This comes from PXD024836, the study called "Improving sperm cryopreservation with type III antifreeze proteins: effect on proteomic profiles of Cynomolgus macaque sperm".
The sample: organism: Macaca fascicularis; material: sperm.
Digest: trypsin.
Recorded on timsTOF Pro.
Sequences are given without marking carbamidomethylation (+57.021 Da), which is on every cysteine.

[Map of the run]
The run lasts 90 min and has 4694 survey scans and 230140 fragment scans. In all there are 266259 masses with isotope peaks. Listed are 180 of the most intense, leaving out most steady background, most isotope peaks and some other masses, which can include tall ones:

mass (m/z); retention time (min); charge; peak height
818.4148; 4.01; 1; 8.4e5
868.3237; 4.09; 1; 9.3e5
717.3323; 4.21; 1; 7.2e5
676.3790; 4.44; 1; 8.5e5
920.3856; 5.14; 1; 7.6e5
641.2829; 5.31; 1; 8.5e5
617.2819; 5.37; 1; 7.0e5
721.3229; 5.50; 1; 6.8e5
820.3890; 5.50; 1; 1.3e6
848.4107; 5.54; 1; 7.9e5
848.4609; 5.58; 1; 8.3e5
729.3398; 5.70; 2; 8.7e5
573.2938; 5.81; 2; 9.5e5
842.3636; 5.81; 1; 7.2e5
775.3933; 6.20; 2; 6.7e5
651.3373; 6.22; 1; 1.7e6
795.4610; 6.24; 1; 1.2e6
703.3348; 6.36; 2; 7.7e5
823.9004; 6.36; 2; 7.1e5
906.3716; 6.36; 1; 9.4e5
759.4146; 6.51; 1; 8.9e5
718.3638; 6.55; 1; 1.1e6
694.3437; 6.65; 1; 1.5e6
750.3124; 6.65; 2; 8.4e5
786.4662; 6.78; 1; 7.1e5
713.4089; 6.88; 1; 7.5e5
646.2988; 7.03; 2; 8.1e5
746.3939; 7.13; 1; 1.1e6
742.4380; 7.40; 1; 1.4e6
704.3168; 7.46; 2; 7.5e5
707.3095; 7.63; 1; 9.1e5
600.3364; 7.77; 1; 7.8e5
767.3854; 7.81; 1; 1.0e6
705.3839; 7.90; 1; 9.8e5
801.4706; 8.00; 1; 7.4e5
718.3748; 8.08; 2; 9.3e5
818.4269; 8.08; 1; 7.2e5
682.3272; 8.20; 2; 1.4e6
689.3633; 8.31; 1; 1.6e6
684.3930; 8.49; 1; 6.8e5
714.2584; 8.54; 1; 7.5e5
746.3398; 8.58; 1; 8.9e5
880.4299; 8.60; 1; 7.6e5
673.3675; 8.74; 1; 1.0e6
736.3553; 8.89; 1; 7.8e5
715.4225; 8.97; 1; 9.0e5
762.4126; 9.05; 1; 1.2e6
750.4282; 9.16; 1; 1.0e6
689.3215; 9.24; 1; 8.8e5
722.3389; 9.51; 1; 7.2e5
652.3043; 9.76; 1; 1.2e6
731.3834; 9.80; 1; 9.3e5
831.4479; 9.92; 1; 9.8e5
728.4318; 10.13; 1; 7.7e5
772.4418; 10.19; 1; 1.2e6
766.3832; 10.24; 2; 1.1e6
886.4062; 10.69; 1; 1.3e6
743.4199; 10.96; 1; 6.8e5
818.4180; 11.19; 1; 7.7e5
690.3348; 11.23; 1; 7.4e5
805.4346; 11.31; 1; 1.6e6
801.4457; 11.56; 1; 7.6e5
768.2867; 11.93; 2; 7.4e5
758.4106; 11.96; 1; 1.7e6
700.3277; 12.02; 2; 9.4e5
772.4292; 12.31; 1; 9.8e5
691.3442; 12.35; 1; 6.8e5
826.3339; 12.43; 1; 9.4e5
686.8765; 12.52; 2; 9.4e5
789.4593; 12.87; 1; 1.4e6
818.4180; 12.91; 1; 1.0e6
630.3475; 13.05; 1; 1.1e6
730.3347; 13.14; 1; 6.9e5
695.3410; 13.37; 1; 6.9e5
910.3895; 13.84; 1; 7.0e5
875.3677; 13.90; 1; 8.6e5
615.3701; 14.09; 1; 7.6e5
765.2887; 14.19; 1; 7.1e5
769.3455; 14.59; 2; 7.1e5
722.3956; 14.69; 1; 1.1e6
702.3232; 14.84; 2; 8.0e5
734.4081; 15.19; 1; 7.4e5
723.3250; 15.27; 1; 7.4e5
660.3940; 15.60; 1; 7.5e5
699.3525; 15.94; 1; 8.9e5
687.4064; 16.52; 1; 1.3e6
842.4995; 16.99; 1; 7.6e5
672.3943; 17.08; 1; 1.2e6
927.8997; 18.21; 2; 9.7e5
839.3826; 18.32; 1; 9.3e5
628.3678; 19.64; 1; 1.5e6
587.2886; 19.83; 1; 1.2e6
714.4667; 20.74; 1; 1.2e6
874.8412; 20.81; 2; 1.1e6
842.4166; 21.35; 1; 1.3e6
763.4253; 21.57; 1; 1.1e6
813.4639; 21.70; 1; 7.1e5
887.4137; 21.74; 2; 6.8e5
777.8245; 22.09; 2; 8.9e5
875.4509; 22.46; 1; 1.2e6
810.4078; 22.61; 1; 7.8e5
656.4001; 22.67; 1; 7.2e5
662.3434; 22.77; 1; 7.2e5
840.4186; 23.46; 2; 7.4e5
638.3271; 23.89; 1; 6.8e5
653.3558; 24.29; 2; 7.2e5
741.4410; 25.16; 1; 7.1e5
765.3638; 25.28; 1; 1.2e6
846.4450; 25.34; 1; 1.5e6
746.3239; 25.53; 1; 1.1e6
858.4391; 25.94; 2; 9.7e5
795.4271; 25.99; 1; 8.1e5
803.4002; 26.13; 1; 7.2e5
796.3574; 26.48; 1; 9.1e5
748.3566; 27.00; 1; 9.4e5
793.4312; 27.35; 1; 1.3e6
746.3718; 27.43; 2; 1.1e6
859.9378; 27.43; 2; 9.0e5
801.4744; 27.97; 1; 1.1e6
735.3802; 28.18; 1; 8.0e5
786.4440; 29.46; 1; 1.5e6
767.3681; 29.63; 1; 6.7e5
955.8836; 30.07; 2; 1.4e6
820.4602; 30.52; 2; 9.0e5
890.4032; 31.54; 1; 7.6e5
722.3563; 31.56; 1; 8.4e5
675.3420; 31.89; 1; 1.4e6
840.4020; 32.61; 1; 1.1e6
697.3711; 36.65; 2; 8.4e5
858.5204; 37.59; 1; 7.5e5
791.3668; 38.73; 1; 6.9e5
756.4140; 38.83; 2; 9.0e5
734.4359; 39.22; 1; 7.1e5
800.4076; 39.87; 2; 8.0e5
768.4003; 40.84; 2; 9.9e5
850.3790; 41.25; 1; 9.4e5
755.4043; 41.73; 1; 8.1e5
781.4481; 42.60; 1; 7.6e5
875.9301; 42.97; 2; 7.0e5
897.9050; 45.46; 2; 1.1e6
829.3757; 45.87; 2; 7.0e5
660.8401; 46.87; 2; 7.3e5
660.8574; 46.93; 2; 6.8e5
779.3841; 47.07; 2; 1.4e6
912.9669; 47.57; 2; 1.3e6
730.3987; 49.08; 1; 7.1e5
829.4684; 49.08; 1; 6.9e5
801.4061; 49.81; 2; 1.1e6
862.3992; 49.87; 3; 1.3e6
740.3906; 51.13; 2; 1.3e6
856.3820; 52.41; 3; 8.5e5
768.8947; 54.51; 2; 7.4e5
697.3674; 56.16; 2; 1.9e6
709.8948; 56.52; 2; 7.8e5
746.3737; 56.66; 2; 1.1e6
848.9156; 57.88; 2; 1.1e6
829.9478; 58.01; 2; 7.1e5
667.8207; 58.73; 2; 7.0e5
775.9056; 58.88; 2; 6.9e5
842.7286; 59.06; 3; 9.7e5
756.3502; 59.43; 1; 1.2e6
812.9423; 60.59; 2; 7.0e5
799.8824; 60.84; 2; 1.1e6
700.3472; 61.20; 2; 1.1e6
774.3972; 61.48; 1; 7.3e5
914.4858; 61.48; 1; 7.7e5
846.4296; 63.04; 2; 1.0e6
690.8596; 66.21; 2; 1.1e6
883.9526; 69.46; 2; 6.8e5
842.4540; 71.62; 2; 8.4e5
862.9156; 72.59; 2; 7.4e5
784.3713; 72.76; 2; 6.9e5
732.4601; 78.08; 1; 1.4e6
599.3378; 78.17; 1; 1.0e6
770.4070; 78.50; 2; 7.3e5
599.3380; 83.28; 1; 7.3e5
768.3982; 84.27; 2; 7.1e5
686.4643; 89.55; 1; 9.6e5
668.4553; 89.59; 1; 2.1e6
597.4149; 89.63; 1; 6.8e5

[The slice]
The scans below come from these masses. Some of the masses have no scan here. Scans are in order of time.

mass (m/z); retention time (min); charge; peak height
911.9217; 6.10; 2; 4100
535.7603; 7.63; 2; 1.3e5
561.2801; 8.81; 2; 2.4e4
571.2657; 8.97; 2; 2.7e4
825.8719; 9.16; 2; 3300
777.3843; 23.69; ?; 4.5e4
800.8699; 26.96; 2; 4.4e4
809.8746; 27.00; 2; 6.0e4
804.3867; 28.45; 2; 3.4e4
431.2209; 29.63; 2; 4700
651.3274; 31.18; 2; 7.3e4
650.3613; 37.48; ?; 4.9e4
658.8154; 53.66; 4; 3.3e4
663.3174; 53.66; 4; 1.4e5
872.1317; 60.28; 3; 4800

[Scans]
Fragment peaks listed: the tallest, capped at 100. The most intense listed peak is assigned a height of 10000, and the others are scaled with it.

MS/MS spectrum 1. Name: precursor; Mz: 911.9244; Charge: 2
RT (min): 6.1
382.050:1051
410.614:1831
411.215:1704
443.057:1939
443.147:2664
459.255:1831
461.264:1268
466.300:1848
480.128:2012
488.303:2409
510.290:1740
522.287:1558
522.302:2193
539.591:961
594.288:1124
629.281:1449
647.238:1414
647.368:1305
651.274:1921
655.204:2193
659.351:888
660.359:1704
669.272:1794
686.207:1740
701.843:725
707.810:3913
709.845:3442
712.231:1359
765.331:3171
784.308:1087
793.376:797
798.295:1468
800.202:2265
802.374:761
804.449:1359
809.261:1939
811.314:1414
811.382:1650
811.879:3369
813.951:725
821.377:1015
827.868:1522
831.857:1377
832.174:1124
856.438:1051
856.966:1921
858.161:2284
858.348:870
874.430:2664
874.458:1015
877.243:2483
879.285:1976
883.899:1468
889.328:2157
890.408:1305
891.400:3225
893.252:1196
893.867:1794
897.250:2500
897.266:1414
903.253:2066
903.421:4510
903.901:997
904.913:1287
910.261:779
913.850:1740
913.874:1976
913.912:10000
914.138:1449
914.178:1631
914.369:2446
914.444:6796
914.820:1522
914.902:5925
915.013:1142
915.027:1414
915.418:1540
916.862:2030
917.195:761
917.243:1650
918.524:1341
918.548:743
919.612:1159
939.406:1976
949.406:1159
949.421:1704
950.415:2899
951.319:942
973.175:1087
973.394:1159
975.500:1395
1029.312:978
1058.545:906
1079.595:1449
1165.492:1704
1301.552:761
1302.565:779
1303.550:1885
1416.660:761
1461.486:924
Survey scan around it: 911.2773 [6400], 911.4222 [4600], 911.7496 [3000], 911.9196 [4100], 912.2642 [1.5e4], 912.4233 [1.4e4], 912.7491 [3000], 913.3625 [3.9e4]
Ions assigned: no ion series assigned
Candidate: unidentified

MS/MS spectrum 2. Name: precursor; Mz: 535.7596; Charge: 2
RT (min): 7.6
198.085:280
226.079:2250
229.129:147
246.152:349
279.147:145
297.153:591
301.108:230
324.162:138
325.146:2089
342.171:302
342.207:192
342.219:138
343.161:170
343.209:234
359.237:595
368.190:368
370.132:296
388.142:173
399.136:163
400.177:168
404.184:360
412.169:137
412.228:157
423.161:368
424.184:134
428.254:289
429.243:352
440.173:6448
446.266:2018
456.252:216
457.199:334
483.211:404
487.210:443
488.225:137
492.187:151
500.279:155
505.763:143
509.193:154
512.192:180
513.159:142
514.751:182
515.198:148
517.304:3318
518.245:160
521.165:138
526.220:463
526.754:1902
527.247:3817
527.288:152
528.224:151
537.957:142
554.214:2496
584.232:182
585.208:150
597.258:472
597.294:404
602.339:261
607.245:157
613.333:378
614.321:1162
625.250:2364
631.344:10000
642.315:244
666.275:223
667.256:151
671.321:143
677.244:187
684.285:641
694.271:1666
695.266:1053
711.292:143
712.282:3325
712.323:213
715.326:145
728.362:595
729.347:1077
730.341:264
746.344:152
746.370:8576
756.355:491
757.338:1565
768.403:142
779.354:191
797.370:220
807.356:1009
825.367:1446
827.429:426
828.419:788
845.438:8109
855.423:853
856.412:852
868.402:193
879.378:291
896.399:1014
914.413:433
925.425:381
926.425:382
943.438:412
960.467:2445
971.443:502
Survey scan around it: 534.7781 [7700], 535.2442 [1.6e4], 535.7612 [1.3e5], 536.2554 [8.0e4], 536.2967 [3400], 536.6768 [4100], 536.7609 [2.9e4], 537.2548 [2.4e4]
Ions assigned: [(198.085, "a2"), (226.079, "b2"), (229.129, "y2-NH3"), (246.152, "y2"), (297.153, "a3"), (301.108, "internal DNA"), (325.146, "b3"), (342.207, "y3-NH3"), (359.237, "y3"), (388.142, "internal DNAS"), (400.177, "internal VDNA"), (428.254, "y4-H2O"), (429.243, "y4-NH3"), (440.173, "b4"), (446.266, "y4"), (500.279, "y5-NH3"), (517.304, "y5"), (526.220, "a5"), (526.754, "precursor-H2O²⁺"), (527.247, "precursor-NH3²⁺"), (554.214, "b5"), (597.258, "a6"), (607.245, "b6-H2O"), (613.333, "y6-H2O"), (614.321, "y6-NH3"), (625.250, "b6"), (631.344, "y6"), (684.285, "a7"), (694.271, "b7-H2O"), (712.282, "b7"), (728.362, "y7-H2O"), (729.347, "y7-NH3"), (746.370, "y7"), (797.370, "a8"), (807.356, "b8-H2O"), (825.367, "b8"), (827.429, "y8-H2O"), (828.419, "y8-NH3"), (845.438, "y8"), (868.402, "a9"), (879.378, "b9-NH3"), (896.399, "b9"), (925.425, "y9-NH3"), (926.425, "y9-NH3 isotope")]
Candidate: QD[-18.0106]VDNASLAR
Est. probability: 0.70

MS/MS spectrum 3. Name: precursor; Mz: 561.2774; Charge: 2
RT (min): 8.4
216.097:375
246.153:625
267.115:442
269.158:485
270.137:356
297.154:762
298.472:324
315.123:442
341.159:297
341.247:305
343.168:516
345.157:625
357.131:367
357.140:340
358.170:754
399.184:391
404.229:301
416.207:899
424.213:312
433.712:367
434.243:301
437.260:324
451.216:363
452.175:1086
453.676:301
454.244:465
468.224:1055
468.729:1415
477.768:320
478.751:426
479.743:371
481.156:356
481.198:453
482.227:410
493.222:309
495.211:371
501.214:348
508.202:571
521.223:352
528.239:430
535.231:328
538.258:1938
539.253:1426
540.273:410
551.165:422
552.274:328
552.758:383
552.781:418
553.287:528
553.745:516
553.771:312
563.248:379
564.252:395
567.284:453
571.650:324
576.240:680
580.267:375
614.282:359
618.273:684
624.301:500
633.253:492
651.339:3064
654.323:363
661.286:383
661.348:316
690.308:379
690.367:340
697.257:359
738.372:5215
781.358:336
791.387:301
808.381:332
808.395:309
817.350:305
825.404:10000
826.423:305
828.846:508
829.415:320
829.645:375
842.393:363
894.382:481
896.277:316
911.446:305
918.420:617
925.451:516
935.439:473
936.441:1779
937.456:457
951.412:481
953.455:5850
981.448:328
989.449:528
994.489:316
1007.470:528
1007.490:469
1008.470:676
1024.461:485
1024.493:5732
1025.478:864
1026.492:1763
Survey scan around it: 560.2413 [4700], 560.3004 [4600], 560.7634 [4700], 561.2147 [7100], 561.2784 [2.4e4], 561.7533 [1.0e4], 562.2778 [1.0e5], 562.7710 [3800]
Ions assigned: [(216.097, "internal QS"), (246.153, "y2"), (269.158, "a3"), (297.154, "b3"), (358.170, "y3-NH3"), (416.207, "internal QSSL"), (451.216, "internal SSLY"), (468.224, "y8-H2O²⁺"), (493.222, "internal SLYE"), (521.223, "y4-NH3"), (538.258, "y4"), (552.274, "precursor-H2O²⁺"), (552.758, "precursor-NH3²⁺"), (552.781, "precursor-H2O²⁺ isotope"), (553.287, "precursor-H2O²⁺ 2nd isotope"), (651.339, "y5"), (738.372, "y6"), (808.381, "y7-NH3"), (825.404, "y7"), (935.439, "y8-H2O"), (936.441, "y8-NH3"), (953.455, "y8"), (1007.470, "y9-NH3"), (1024.493, "y9")]
Candidate: PAQSSLYEAR
Est. probability: 0.99

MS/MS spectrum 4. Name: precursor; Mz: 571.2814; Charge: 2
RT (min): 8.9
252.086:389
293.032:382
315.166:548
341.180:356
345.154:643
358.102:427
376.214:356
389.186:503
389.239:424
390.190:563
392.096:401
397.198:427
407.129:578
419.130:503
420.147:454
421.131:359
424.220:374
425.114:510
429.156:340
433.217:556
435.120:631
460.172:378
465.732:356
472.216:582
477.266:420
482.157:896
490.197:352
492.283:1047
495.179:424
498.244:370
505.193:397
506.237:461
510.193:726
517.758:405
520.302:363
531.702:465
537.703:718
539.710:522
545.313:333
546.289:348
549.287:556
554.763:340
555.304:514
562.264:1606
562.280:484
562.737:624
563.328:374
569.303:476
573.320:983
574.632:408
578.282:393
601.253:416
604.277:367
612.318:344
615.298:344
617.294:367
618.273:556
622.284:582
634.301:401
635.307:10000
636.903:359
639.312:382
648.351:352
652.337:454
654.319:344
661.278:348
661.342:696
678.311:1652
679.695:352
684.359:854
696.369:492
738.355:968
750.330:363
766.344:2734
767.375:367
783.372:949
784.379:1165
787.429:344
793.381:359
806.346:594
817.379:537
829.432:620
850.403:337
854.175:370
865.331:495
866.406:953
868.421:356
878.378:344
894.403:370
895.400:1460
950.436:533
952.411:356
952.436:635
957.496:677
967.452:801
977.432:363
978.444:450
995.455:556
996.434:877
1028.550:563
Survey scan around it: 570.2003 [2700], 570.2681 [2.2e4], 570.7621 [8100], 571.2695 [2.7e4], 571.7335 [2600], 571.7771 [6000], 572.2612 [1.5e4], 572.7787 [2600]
Ions assigned: [(376.214, "y3"), (389.186, "b3-H2O"), (562.280, "precursor-H2O²⁺"), (604.277, "y5-H2O"), (617.294, "b5-H2O"), (618.273, "b5-NH3"), (622.284, "y5"), (635.307, "b5"), (738.355, "a6"), (766.344, "b6"), (866.406, "a7"), (894.403, "b7"), (967.452, "y8-H2O"), (977.432, "b8-H2O"), (995.455, "b8")]
Candidate: RYSLDMQTK
Est. probability: 0.90

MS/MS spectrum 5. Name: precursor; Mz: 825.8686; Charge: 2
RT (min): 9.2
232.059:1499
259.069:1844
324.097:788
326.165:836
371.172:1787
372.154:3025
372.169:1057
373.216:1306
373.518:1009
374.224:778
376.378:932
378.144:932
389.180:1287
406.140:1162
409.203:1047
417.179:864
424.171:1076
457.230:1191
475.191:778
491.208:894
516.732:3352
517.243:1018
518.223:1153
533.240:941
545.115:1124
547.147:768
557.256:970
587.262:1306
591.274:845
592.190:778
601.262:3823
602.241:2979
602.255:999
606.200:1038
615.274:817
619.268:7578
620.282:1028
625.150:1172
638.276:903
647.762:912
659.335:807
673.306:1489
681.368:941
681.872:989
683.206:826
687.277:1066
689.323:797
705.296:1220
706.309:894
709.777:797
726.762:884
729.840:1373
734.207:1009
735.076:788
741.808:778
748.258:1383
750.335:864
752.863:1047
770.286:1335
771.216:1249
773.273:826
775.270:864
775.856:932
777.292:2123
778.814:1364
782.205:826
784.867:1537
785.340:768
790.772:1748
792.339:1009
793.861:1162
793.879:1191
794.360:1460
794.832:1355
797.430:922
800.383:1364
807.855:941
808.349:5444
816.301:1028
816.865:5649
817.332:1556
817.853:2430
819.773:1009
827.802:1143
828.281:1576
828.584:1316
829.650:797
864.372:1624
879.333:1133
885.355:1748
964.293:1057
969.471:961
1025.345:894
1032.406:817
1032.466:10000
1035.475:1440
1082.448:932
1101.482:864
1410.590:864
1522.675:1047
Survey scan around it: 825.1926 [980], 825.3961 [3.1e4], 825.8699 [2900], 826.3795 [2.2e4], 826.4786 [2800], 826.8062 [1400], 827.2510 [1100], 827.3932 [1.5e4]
Ions assigned: [(371.172, "b3-H2O"), (372.154, "b3-NH3"), (373.216, "y3"), (389.180, "b3"), (457.230, "y4-NH3"), (491.208, "internal LM[+15.9949]ET"), (516.732, "y9²⁺"), (518.223, "b4"), (591.274, "a5"), (601.262, "b5-H2O"), (602.241, "b5-NH3"), (619.268, "b5"), (705.296, "y12²⁺"), (750.335, "y6"), (800.383, "y7-CH4SO"), (816.865, "precursor-H2O²⁺"), (864.372, "y7"), (1032.466, "y9"), (1522.675, "y13")]
Candidate: QLM[+15.9949]ETPANEM[+15.9949]TPTR
Est. probability: 0.99

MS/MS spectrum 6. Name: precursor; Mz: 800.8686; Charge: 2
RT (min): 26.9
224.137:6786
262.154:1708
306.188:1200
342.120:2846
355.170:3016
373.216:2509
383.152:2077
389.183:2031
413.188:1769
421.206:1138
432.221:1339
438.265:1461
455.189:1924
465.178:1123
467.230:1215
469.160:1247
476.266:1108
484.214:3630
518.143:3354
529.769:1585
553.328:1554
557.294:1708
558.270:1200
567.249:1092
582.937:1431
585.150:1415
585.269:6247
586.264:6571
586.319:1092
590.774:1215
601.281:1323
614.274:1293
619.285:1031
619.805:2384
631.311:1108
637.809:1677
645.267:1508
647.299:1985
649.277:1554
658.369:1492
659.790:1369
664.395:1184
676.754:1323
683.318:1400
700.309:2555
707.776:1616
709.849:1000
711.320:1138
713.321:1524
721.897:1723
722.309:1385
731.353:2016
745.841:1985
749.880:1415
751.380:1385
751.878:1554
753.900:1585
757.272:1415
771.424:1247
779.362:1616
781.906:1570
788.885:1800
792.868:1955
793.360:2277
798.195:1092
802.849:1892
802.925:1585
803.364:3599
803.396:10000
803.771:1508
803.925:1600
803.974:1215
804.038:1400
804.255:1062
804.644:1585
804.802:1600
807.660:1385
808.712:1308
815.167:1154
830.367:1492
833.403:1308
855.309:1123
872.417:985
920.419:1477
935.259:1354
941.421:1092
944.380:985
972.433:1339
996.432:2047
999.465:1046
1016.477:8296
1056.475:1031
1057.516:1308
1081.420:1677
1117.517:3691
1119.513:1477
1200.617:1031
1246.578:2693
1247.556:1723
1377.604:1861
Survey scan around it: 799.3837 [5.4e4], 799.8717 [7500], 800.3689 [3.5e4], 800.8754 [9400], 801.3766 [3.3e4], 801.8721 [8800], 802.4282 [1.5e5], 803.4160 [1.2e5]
Ions assigned: no ion series assigned
Candidate: no peptide assigned

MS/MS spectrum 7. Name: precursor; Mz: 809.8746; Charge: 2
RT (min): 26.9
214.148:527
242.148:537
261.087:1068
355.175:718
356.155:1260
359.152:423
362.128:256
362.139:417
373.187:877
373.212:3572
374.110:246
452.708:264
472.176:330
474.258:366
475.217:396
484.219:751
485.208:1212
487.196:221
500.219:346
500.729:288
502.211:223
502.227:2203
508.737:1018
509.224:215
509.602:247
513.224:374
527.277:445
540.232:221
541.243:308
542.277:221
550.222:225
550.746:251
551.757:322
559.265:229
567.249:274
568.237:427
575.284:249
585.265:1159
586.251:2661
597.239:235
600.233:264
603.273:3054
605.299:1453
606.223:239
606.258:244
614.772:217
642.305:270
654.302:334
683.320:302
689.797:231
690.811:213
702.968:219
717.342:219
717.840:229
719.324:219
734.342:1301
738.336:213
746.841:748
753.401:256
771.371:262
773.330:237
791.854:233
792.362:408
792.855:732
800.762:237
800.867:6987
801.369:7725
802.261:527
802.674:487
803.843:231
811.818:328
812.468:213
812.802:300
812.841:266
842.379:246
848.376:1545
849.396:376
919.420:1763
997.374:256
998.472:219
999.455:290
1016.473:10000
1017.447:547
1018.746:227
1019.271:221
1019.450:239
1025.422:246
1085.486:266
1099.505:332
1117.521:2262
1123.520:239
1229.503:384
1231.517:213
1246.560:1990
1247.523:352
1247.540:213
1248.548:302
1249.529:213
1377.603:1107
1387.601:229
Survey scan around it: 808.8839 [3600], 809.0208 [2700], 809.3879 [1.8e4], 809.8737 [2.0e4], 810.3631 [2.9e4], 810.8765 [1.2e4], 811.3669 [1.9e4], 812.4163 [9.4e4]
Ions assigned: [(242.148, "b2"), (261.087, "internal ME"), (355.175, "b3-H2O"), (356.155, "b3-NH3"), (373.187, "b3"), (373.212, "y3"), (474.258, "y4"), (475.217, "internal LMET"), (484.219, "b4-H2O"), (485.208, "b4-NH3"), (500.219, "y9-NH3²⁺"), (502.227, "b4"), (508.737, "y9²⁺"), (550.746, "y10-NH3²⁺"), (559.265, "y10²⁺"), (575.284, "a5"), (585.265, "b5-H2O"), (586.251, "b5-NH3"), (603.273, "b5"), (605.299, "y5"), (614.772, "y11-H2O²⁺"), (734.342, "y6"), (771.371, "b7"), (800.867, "precursor-H2O²⁺"), (801.369, "precursor-NH3²⁺"), (848.376, "y7"), (919.420, "y8"), (998.472, "y9-H2O"), (999.455, "y9-NH3"), (1016.473, "y9"), (1099.505, "y10-H2O"), (1117.521, "y10"), (1229.503, "b11-NH3"), (1246.560, "y11"), (1377.603, "y12")]
Candidate: QLMETPANEMTPTR
Est. probability: 0.99

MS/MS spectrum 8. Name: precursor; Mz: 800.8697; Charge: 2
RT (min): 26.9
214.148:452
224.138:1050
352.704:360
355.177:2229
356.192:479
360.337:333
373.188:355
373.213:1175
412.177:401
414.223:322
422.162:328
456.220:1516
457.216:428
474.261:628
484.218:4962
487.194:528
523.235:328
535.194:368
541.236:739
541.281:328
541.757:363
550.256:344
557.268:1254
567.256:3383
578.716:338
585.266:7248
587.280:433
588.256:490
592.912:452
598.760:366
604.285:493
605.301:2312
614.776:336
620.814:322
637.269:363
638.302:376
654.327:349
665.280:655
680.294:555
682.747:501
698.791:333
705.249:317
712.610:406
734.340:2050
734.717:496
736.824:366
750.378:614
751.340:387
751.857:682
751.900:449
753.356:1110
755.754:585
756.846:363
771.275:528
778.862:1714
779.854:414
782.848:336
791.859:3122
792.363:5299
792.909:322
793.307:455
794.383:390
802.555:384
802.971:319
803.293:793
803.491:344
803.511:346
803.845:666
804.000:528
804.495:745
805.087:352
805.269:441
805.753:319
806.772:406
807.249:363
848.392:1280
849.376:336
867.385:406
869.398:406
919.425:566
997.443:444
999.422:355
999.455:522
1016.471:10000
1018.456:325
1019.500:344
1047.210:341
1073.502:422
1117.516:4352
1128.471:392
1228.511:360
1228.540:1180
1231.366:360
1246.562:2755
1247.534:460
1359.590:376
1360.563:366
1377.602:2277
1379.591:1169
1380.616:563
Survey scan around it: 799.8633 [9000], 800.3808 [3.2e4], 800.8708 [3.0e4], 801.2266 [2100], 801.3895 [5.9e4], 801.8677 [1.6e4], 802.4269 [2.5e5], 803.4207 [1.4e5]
Ions assigned: no ion series assigned
Candidate: not identified

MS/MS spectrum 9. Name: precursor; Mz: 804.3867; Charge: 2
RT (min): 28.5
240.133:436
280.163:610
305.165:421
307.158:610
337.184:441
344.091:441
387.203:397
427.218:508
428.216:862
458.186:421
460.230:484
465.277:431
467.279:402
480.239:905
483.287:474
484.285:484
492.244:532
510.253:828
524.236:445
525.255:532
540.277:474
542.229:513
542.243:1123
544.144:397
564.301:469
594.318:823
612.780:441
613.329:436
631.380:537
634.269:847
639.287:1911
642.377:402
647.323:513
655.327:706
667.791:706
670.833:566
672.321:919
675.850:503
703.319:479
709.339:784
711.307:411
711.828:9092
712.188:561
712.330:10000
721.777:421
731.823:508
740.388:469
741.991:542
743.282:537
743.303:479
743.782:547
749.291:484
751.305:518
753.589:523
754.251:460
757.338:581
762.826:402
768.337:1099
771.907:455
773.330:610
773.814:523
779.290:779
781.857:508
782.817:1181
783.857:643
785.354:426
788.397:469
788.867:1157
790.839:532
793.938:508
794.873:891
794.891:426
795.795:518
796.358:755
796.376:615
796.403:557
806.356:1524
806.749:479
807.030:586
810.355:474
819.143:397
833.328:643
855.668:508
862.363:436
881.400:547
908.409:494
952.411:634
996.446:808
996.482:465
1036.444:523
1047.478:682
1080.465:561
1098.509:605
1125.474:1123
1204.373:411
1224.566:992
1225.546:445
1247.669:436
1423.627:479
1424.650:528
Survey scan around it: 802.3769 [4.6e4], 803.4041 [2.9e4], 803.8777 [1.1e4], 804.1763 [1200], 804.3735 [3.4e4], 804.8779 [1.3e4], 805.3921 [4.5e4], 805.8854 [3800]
Ions assigned: [(427.218, "internal PTVE"), (465.277, "b5-H2O"), (483.287, "b5"), (492.244, "y4-H2O"), (510.253, "y4"), (542.243, "internal PTVED"), (594.318, "b6-H2O"), (612.780, "y10²⁺"), (639.287, "y5"), (655.327, "internal PTVEDL"), (703.319, "y12-NH3²⁺"), (709.339, "b7-H2O"), (711.828, "y12²⁺"), (712.330, "y12²⁺ isotope"), (751.305, "y6-NH3"), (768.337, "y6"), (996.446, "y8"), (1098.509, "b10"), (1125.474, "y9"), (1224.566, "y10")]
Candidate: GKPTVEDLEEFSEK
Est. probability: 0.99

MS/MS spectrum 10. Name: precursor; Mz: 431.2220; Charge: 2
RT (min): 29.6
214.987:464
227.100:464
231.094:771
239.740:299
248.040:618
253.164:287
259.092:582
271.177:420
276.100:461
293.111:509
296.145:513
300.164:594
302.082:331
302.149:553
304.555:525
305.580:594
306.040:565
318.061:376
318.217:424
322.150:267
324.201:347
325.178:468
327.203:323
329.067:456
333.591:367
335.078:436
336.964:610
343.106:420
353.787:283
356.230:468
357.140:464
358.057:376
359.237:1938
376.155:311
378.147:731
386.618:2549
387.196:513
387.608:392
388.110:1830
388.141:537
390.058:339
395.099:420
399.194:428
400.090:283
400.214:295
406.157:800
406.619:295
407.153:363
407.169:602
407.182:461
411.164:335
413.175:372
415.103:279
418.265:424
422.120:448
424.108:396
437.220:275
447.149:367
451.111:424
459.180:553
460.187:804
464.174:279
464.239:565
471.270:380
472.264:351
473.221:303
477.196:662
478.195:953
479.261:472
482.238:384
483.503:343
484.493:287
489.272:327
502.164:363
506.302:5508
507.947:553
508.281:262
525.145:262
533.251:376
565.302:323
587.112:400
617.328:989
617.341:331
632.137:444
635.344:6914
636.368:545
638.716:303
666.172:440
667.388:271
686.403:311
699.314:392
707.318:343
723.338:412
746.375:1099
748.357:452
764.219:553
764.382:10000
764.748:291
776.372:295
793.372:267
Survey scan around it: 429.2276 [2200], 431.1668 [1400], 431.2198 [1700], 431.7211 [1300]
Ions assigned: [(227.100, "b2"), (271.177, "y2-NH3"), (359.237, "y3"), (406.157, "internal EEF"), (477.196, "internal EEFA"), (489.272, "y4-NH3"), (506.302, "y4"), (617.328, "y5-H2O"), (635.344, "y5"), (746.375, "y6-H2O"), (764.382, "y6")]
Candidate: PEEFALR
Est. probability: 0.95

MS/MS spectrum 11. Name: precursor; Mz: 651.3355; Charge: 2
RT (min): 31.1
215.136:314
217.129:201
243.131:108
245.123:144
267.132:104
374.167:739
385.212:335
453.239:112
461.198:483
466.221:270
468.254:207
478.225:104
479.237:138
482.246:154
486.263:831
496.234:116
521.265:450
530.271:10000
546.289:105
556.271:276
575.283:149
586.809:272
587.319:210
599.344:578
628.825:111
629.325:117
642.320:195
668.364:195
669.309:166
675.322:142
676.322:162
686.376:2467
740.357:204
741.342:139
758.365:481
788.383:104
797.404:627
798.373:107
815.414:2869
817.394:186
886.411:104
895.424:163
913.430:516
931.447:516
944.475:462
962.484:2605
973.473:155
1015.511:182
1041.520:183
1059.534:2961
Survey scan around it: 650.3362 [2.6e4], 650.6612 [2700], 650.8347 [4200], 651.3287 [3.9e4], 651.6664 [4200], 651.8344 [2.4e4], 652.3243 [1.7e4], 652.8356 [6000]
Ions assigned: [(215.136, "a2"), (217.129, "internal PF-CO"), (243.131, "b2"), (245.123, "internal PF"), (374.167, "internal PFE"), (385.212, "y3"), (453.239, "internal LTTH"), (461.198, "internal PFES"), (468.254, "y4-H2O"), (486.263, "y4"), (521.265, "y9-H2O²⁺"), (530.271, "y9²⁺"), (586.809, "y10²⁺"), (599.344, "y5"), (668.364, "y6-H2O"), (686.376, "y6"), (797.404, "y7-H2O"), (815.414, "y7"), (944.475, "y8-H2O"), (962.484, "y8"), (1041.520, "y9-H2O"), (1059.534, "y9")]
Candidate: EIPFESLTTHK
Est. probability: 0.99

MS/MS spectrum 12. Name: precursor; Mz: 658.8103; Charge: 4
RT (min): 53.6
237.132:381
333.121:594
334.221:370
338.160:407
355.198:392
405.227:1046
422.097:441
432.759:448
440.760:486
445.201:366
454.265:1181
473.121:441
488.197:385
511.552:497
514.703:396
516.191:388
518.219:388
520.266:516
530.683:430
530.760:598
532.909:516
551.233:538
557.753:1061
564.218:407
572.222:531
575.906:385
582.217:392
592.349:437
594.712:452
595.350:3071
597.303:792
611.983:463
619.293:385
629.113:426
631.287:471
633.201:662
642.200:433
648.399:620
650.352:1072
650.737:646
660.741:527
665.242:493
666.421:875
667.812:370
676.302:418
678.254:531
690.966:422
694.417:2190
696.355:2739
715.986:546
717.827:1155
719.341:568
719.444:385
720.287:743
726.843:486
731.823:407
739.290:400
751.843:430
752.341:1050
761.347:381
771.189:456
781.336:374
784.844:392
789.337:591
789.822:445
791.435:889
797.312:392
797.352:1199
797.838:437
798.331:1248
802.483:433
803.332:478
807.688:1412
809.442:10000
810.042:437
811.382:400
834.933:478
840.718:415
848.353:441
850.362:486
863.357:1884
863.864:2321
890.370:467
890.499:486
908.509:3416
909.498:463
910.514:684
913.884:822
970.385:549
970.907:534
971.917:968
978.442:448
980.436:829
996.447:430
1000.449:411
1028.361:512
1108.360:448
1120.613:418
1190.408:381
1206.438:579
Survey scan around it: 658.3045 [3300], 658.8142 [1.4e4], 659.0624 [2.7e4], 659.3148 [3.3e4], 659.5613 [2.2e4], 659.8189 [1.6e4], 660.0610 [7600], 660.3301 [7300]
Ions assigned: [(333.121, "internal CTA"), (405.227, "b7²⁺"), (557.753, "y9²⁺"), (595.350, "b5"), (631.287, "y10²⁺"), (666.421, "a6"), (694.417, "b6"), (791.435, "b7-H2O"), (797.352, "y13²⁺"), (809.442, "b7"), (890.499, "b8-H2O"), (908.509, "b8")]
Candidate: LVRPEVDVMCTAFHDNEET[-18.0106]FLK
Est. probability: 0.15
Alternatives: LVRPEVDVMCTAFHD[-18.0106]NEETFLK [0.10]; LVRPEVDVMCTAFHDNE[-18.0106]ETFLK [0.05]; LVRPEVDVMCTAFHDNEE[-18.0106]TFLK [0.05]

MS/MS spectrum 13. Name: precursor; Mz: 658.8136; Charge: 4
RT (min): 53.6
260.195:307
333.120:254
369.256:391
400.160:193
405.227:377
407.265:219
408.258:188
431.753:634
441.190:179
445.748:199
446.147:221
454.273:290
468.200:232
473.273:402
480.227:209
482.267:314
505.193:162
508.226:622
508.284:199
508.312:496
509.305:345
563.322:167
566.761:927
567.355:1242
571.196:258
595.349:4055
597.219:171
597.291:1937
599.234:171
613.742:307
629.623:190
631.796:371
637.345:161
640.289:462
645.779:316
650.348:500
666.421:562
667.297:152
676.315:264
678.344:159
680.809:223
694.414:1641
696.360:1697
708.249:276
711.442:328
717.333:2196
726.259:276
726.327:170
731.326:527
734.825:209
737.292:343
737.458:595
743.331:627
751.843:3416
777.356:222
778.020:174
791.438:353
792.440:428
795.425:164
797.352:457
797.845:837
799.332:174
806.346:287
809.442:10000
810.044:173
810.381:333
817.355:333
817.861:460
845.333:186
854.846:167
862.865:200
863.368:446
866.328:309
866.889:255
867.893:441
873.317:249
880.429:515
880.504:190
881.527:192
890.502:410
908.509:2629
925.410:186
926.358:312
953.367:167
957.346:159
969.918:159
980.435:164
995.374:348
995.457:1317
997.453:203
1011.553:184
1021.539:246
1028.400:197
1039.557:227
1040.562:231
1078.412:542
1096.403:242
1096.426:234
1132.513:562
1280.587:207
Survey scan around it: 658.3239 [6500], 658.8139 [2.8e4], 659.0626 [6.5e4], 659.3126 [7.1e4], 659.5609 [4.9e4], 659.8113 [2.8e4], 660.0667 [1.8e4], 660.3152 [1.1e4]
Ions assigned: [(260.195, "y2"), (369.256, "b3"), (400.160, "internal FHD"), (405.227, "b7²⁺"), (407.265, "y3"), (441.190, "internal PEVD"), (445.748, "b8-H2O²⁺"), (446.147, "internal MCT[-18.0106]A"), (482.267, "internal VRPE"), (508.312, "y4"), (566.761, "y9²⁺"), (567.355, "a5"), (595.349, "b5"), (637.345, "y5"), (640.289, "y10²⁺"), (666.421, "a6"), (667.297, "y11-NH3²⁺"), (694.414, "b6"), (717.333, "y12²⁺"), (791.438, "b7-H2O"), (797.352, "y13²⁺"), (809.442, "b7"), (810.381, "b14-H2O²⁺"), (862.865, "y14²⁺"), (867.893, "b15-H2O²⁺"), (880.429, "y7"), (890.502, "b8-H2O"), (908.509, "b8"), (925.410, "b16-NH3²⁺"), (969.918, "y16²⁺"), (995.457, "y8"), (1011.553, "a9"), (1021.539, "b9-H2O"), (1039.557, "b9"), (1040.562, "b9 isotope"), (1132.513, "y9")]
Candidate: LVRPEVDVMCT[-18.0106]AFHDNEETFLK
Est. probability: 0.85

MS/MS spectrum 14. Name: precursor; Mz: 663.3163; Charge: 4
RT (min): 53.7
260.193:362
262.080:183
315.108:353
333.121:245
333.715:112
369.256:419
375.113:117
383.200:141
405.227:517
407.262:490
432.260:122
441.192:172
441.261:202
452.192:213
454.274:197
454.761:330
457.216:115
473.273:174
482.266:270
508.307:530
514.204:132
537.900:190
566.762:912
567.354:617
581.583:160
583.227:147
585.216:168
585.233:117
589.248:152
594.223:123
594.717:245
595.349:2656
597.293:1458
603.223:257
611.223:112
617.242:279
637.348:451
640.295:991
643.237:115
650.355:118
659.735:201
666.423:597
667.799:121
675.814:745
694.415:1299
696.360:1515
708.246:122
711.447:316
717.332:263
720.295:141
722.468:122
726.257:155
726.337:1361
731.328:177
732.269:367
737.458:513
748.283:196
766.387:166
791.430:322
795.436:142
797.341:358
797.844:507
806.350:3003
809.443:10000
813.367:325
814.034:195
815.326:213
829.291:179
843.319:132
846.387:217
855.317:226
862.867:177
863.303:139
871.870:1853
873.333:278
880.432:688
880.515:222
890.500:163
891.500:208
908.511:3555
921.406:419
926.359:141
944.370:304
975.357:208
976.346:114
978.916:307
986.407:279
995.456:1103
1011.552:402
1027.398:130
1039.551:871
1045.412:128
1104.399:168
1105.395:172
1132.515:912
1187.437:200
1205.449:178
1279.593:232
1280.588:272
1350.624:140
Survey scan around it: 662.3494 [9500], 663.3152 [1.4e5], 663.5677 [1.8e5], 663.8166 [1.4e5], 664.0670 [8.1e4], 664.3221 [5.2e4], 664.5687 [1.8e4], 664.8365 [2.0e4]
Against scan 13, the neutral mass is about 18.01 Da heavier. Shared peaks include scan 13's y3, y4, y5, y7, y8, y9, y9²⁺ and y10²⁺. Shifted by that mass, divided by the ion's charge: scan 13's y12²⁺ to 726.337, y13²⁺ to 806.350, y14²⁺ to 871.870, y16²⁺ to 978.916.
Ions assigned: [(260.193, "y2"), (262.080, "internal CT"), (315.108, "internal CTA-H2O"), (333.121, "internal CTA"), (369.256, "b3"), (383.200, "internal RPE"), (405.227, "b7²⁺"), (407.262, "y3"), (441.192, "internal PEVD"), (454.761, "b8²⁺"), (457.216, "internal TAFH"), (482.266, "internal VRPE"), (508.307, "y4"), (537.900, "y13³⁺"), (566.762, "y9²⁺"), (567.354, "a5"), (581.583, "y14³⁺"), (595.349, "b5"), (637.348, "y5"), (640.295, "y10²⁺"), (666.423, "a6"), (675.814, "y11²⁺"), (694.415, "b6"), (717.332, "y12-H2O²⁺"), (726.337, "y12²⁺"), (766.387, "y6"), (791.430, "b7-H2O"), (797.341, "y13-H2O²⁺"), (797.844, "y13-NH3²⁺"), (806.350, "y13²⁺"), (809.443, "b7"), (813.367, "y20³⁺"), (846.387, "y21³⁺"), (862.867, "y14-H2O²⁺"), (871.870, "y14²⁺"), (880.432, "y7"), (880.515, "a8"), (890.500, "b8-H2O"), (908.511, "b8"), (921.406, "y15²⁺"), (978.916, "y16²⁺"), (995.456, "y8"), (1011.552, "a9"), (1039.551, "b9"), (1132.515, "y9"), (1279.593, "y10"), (1280.588, "y10 isotope"), (1350.624, "y11")]
Candidate: LVRPEVDVMCTAFHDNEETFLK
Est. probability: 0.99

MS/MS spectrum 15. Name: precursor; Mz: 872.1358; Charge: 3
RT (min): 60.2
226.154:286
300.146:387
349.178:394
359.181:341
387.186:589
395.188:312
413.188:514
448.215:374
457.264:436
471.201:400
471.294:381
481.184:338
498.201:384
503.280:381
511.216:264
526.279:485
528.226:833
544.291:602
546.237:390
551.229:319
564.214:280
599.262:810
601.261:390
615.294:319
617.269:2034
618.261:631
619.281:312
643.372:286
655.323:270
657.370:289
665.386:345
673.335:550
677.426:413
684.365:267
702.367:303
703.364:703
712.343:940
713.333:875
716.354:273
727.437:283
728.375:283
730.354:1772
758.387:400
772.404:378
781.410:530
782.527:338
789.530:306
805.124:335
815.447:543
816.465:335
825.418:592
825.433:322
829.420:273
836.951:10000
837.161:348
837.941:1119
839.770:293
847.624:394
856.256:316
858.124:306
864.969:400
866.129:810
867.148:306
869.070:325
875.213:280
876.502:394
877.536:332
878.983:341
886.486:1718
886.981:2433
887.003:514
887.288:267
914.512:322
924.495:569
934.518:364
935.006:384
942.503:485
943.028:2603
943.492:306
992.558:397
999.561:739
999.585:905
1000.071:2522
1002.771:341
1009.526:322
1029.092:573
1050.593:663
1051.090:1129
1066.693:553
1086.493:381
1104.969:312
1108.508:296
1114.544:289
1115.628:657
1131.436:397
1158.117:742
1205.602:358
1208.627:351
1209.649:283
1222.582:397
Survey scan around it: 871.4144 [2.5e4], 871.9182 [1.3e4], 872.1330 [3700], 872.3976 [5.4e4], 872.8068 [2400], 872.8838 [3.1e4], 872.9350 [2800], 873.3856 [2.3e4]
Ions assigned: [(387.186, "b4"), (457.264, "internal ETII"), (599.262, "b6-H2O"), (617.269, "b6"), (655.323, "y6-H2O"), (673.335, "y6"), (712.343, "b7-H2O"), (730.354, "b7"), (825.433, "b8-H2O"), (836.951, "y15²⁺"), (866.129, "precursor-H2O³⁺"), (886.486, "y16²⁺"), (886.981, "y16²⁺ isotope"), (914.512, "a9"), (924.495, "b9-H2O"), (934.518, "y17-NH3²⁺"), (942.503, "b9"), (943.028, "y17²⁺"), (999.585, "y18²⁺"), (1158.117, "y21²⁺")]
Candidate: ADLSETIIVPPKVSILQHPASNNK[+43.0058]
Est. probability: 0.35

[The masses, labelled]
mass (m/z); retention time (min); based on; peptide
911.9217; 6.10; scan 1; unassigned
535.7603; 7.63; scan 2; QD[-18.0106]VDNASLAR (uncertain)
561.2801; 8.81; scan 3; PAQSSLYEAR
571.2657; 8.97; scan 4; RYSLDMQTK
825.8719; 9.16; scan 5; QLM[+15.9949]ETPANEM[+15.9949]TPTR
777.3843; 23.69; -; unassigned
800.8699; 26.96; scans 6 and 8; unassigned
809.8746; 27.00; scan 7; QLMETPANEMTPTR
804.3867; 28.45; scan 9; GKPTVEDLEEFSEK
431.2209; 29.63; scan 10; PEEFALR
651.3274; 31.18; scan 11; EIPFESLTTHK
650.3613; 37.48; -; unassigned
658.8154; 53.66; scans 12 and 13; LVRPEVDVMCT[-18.0106]AFHDNEETFLK
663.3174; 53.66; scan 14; LVRPEVDVMCTAFHDNEETFLK
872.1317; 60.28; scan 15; ADLSETIIVPPKVSILQHPASNNK[+43.0058] (only a guess)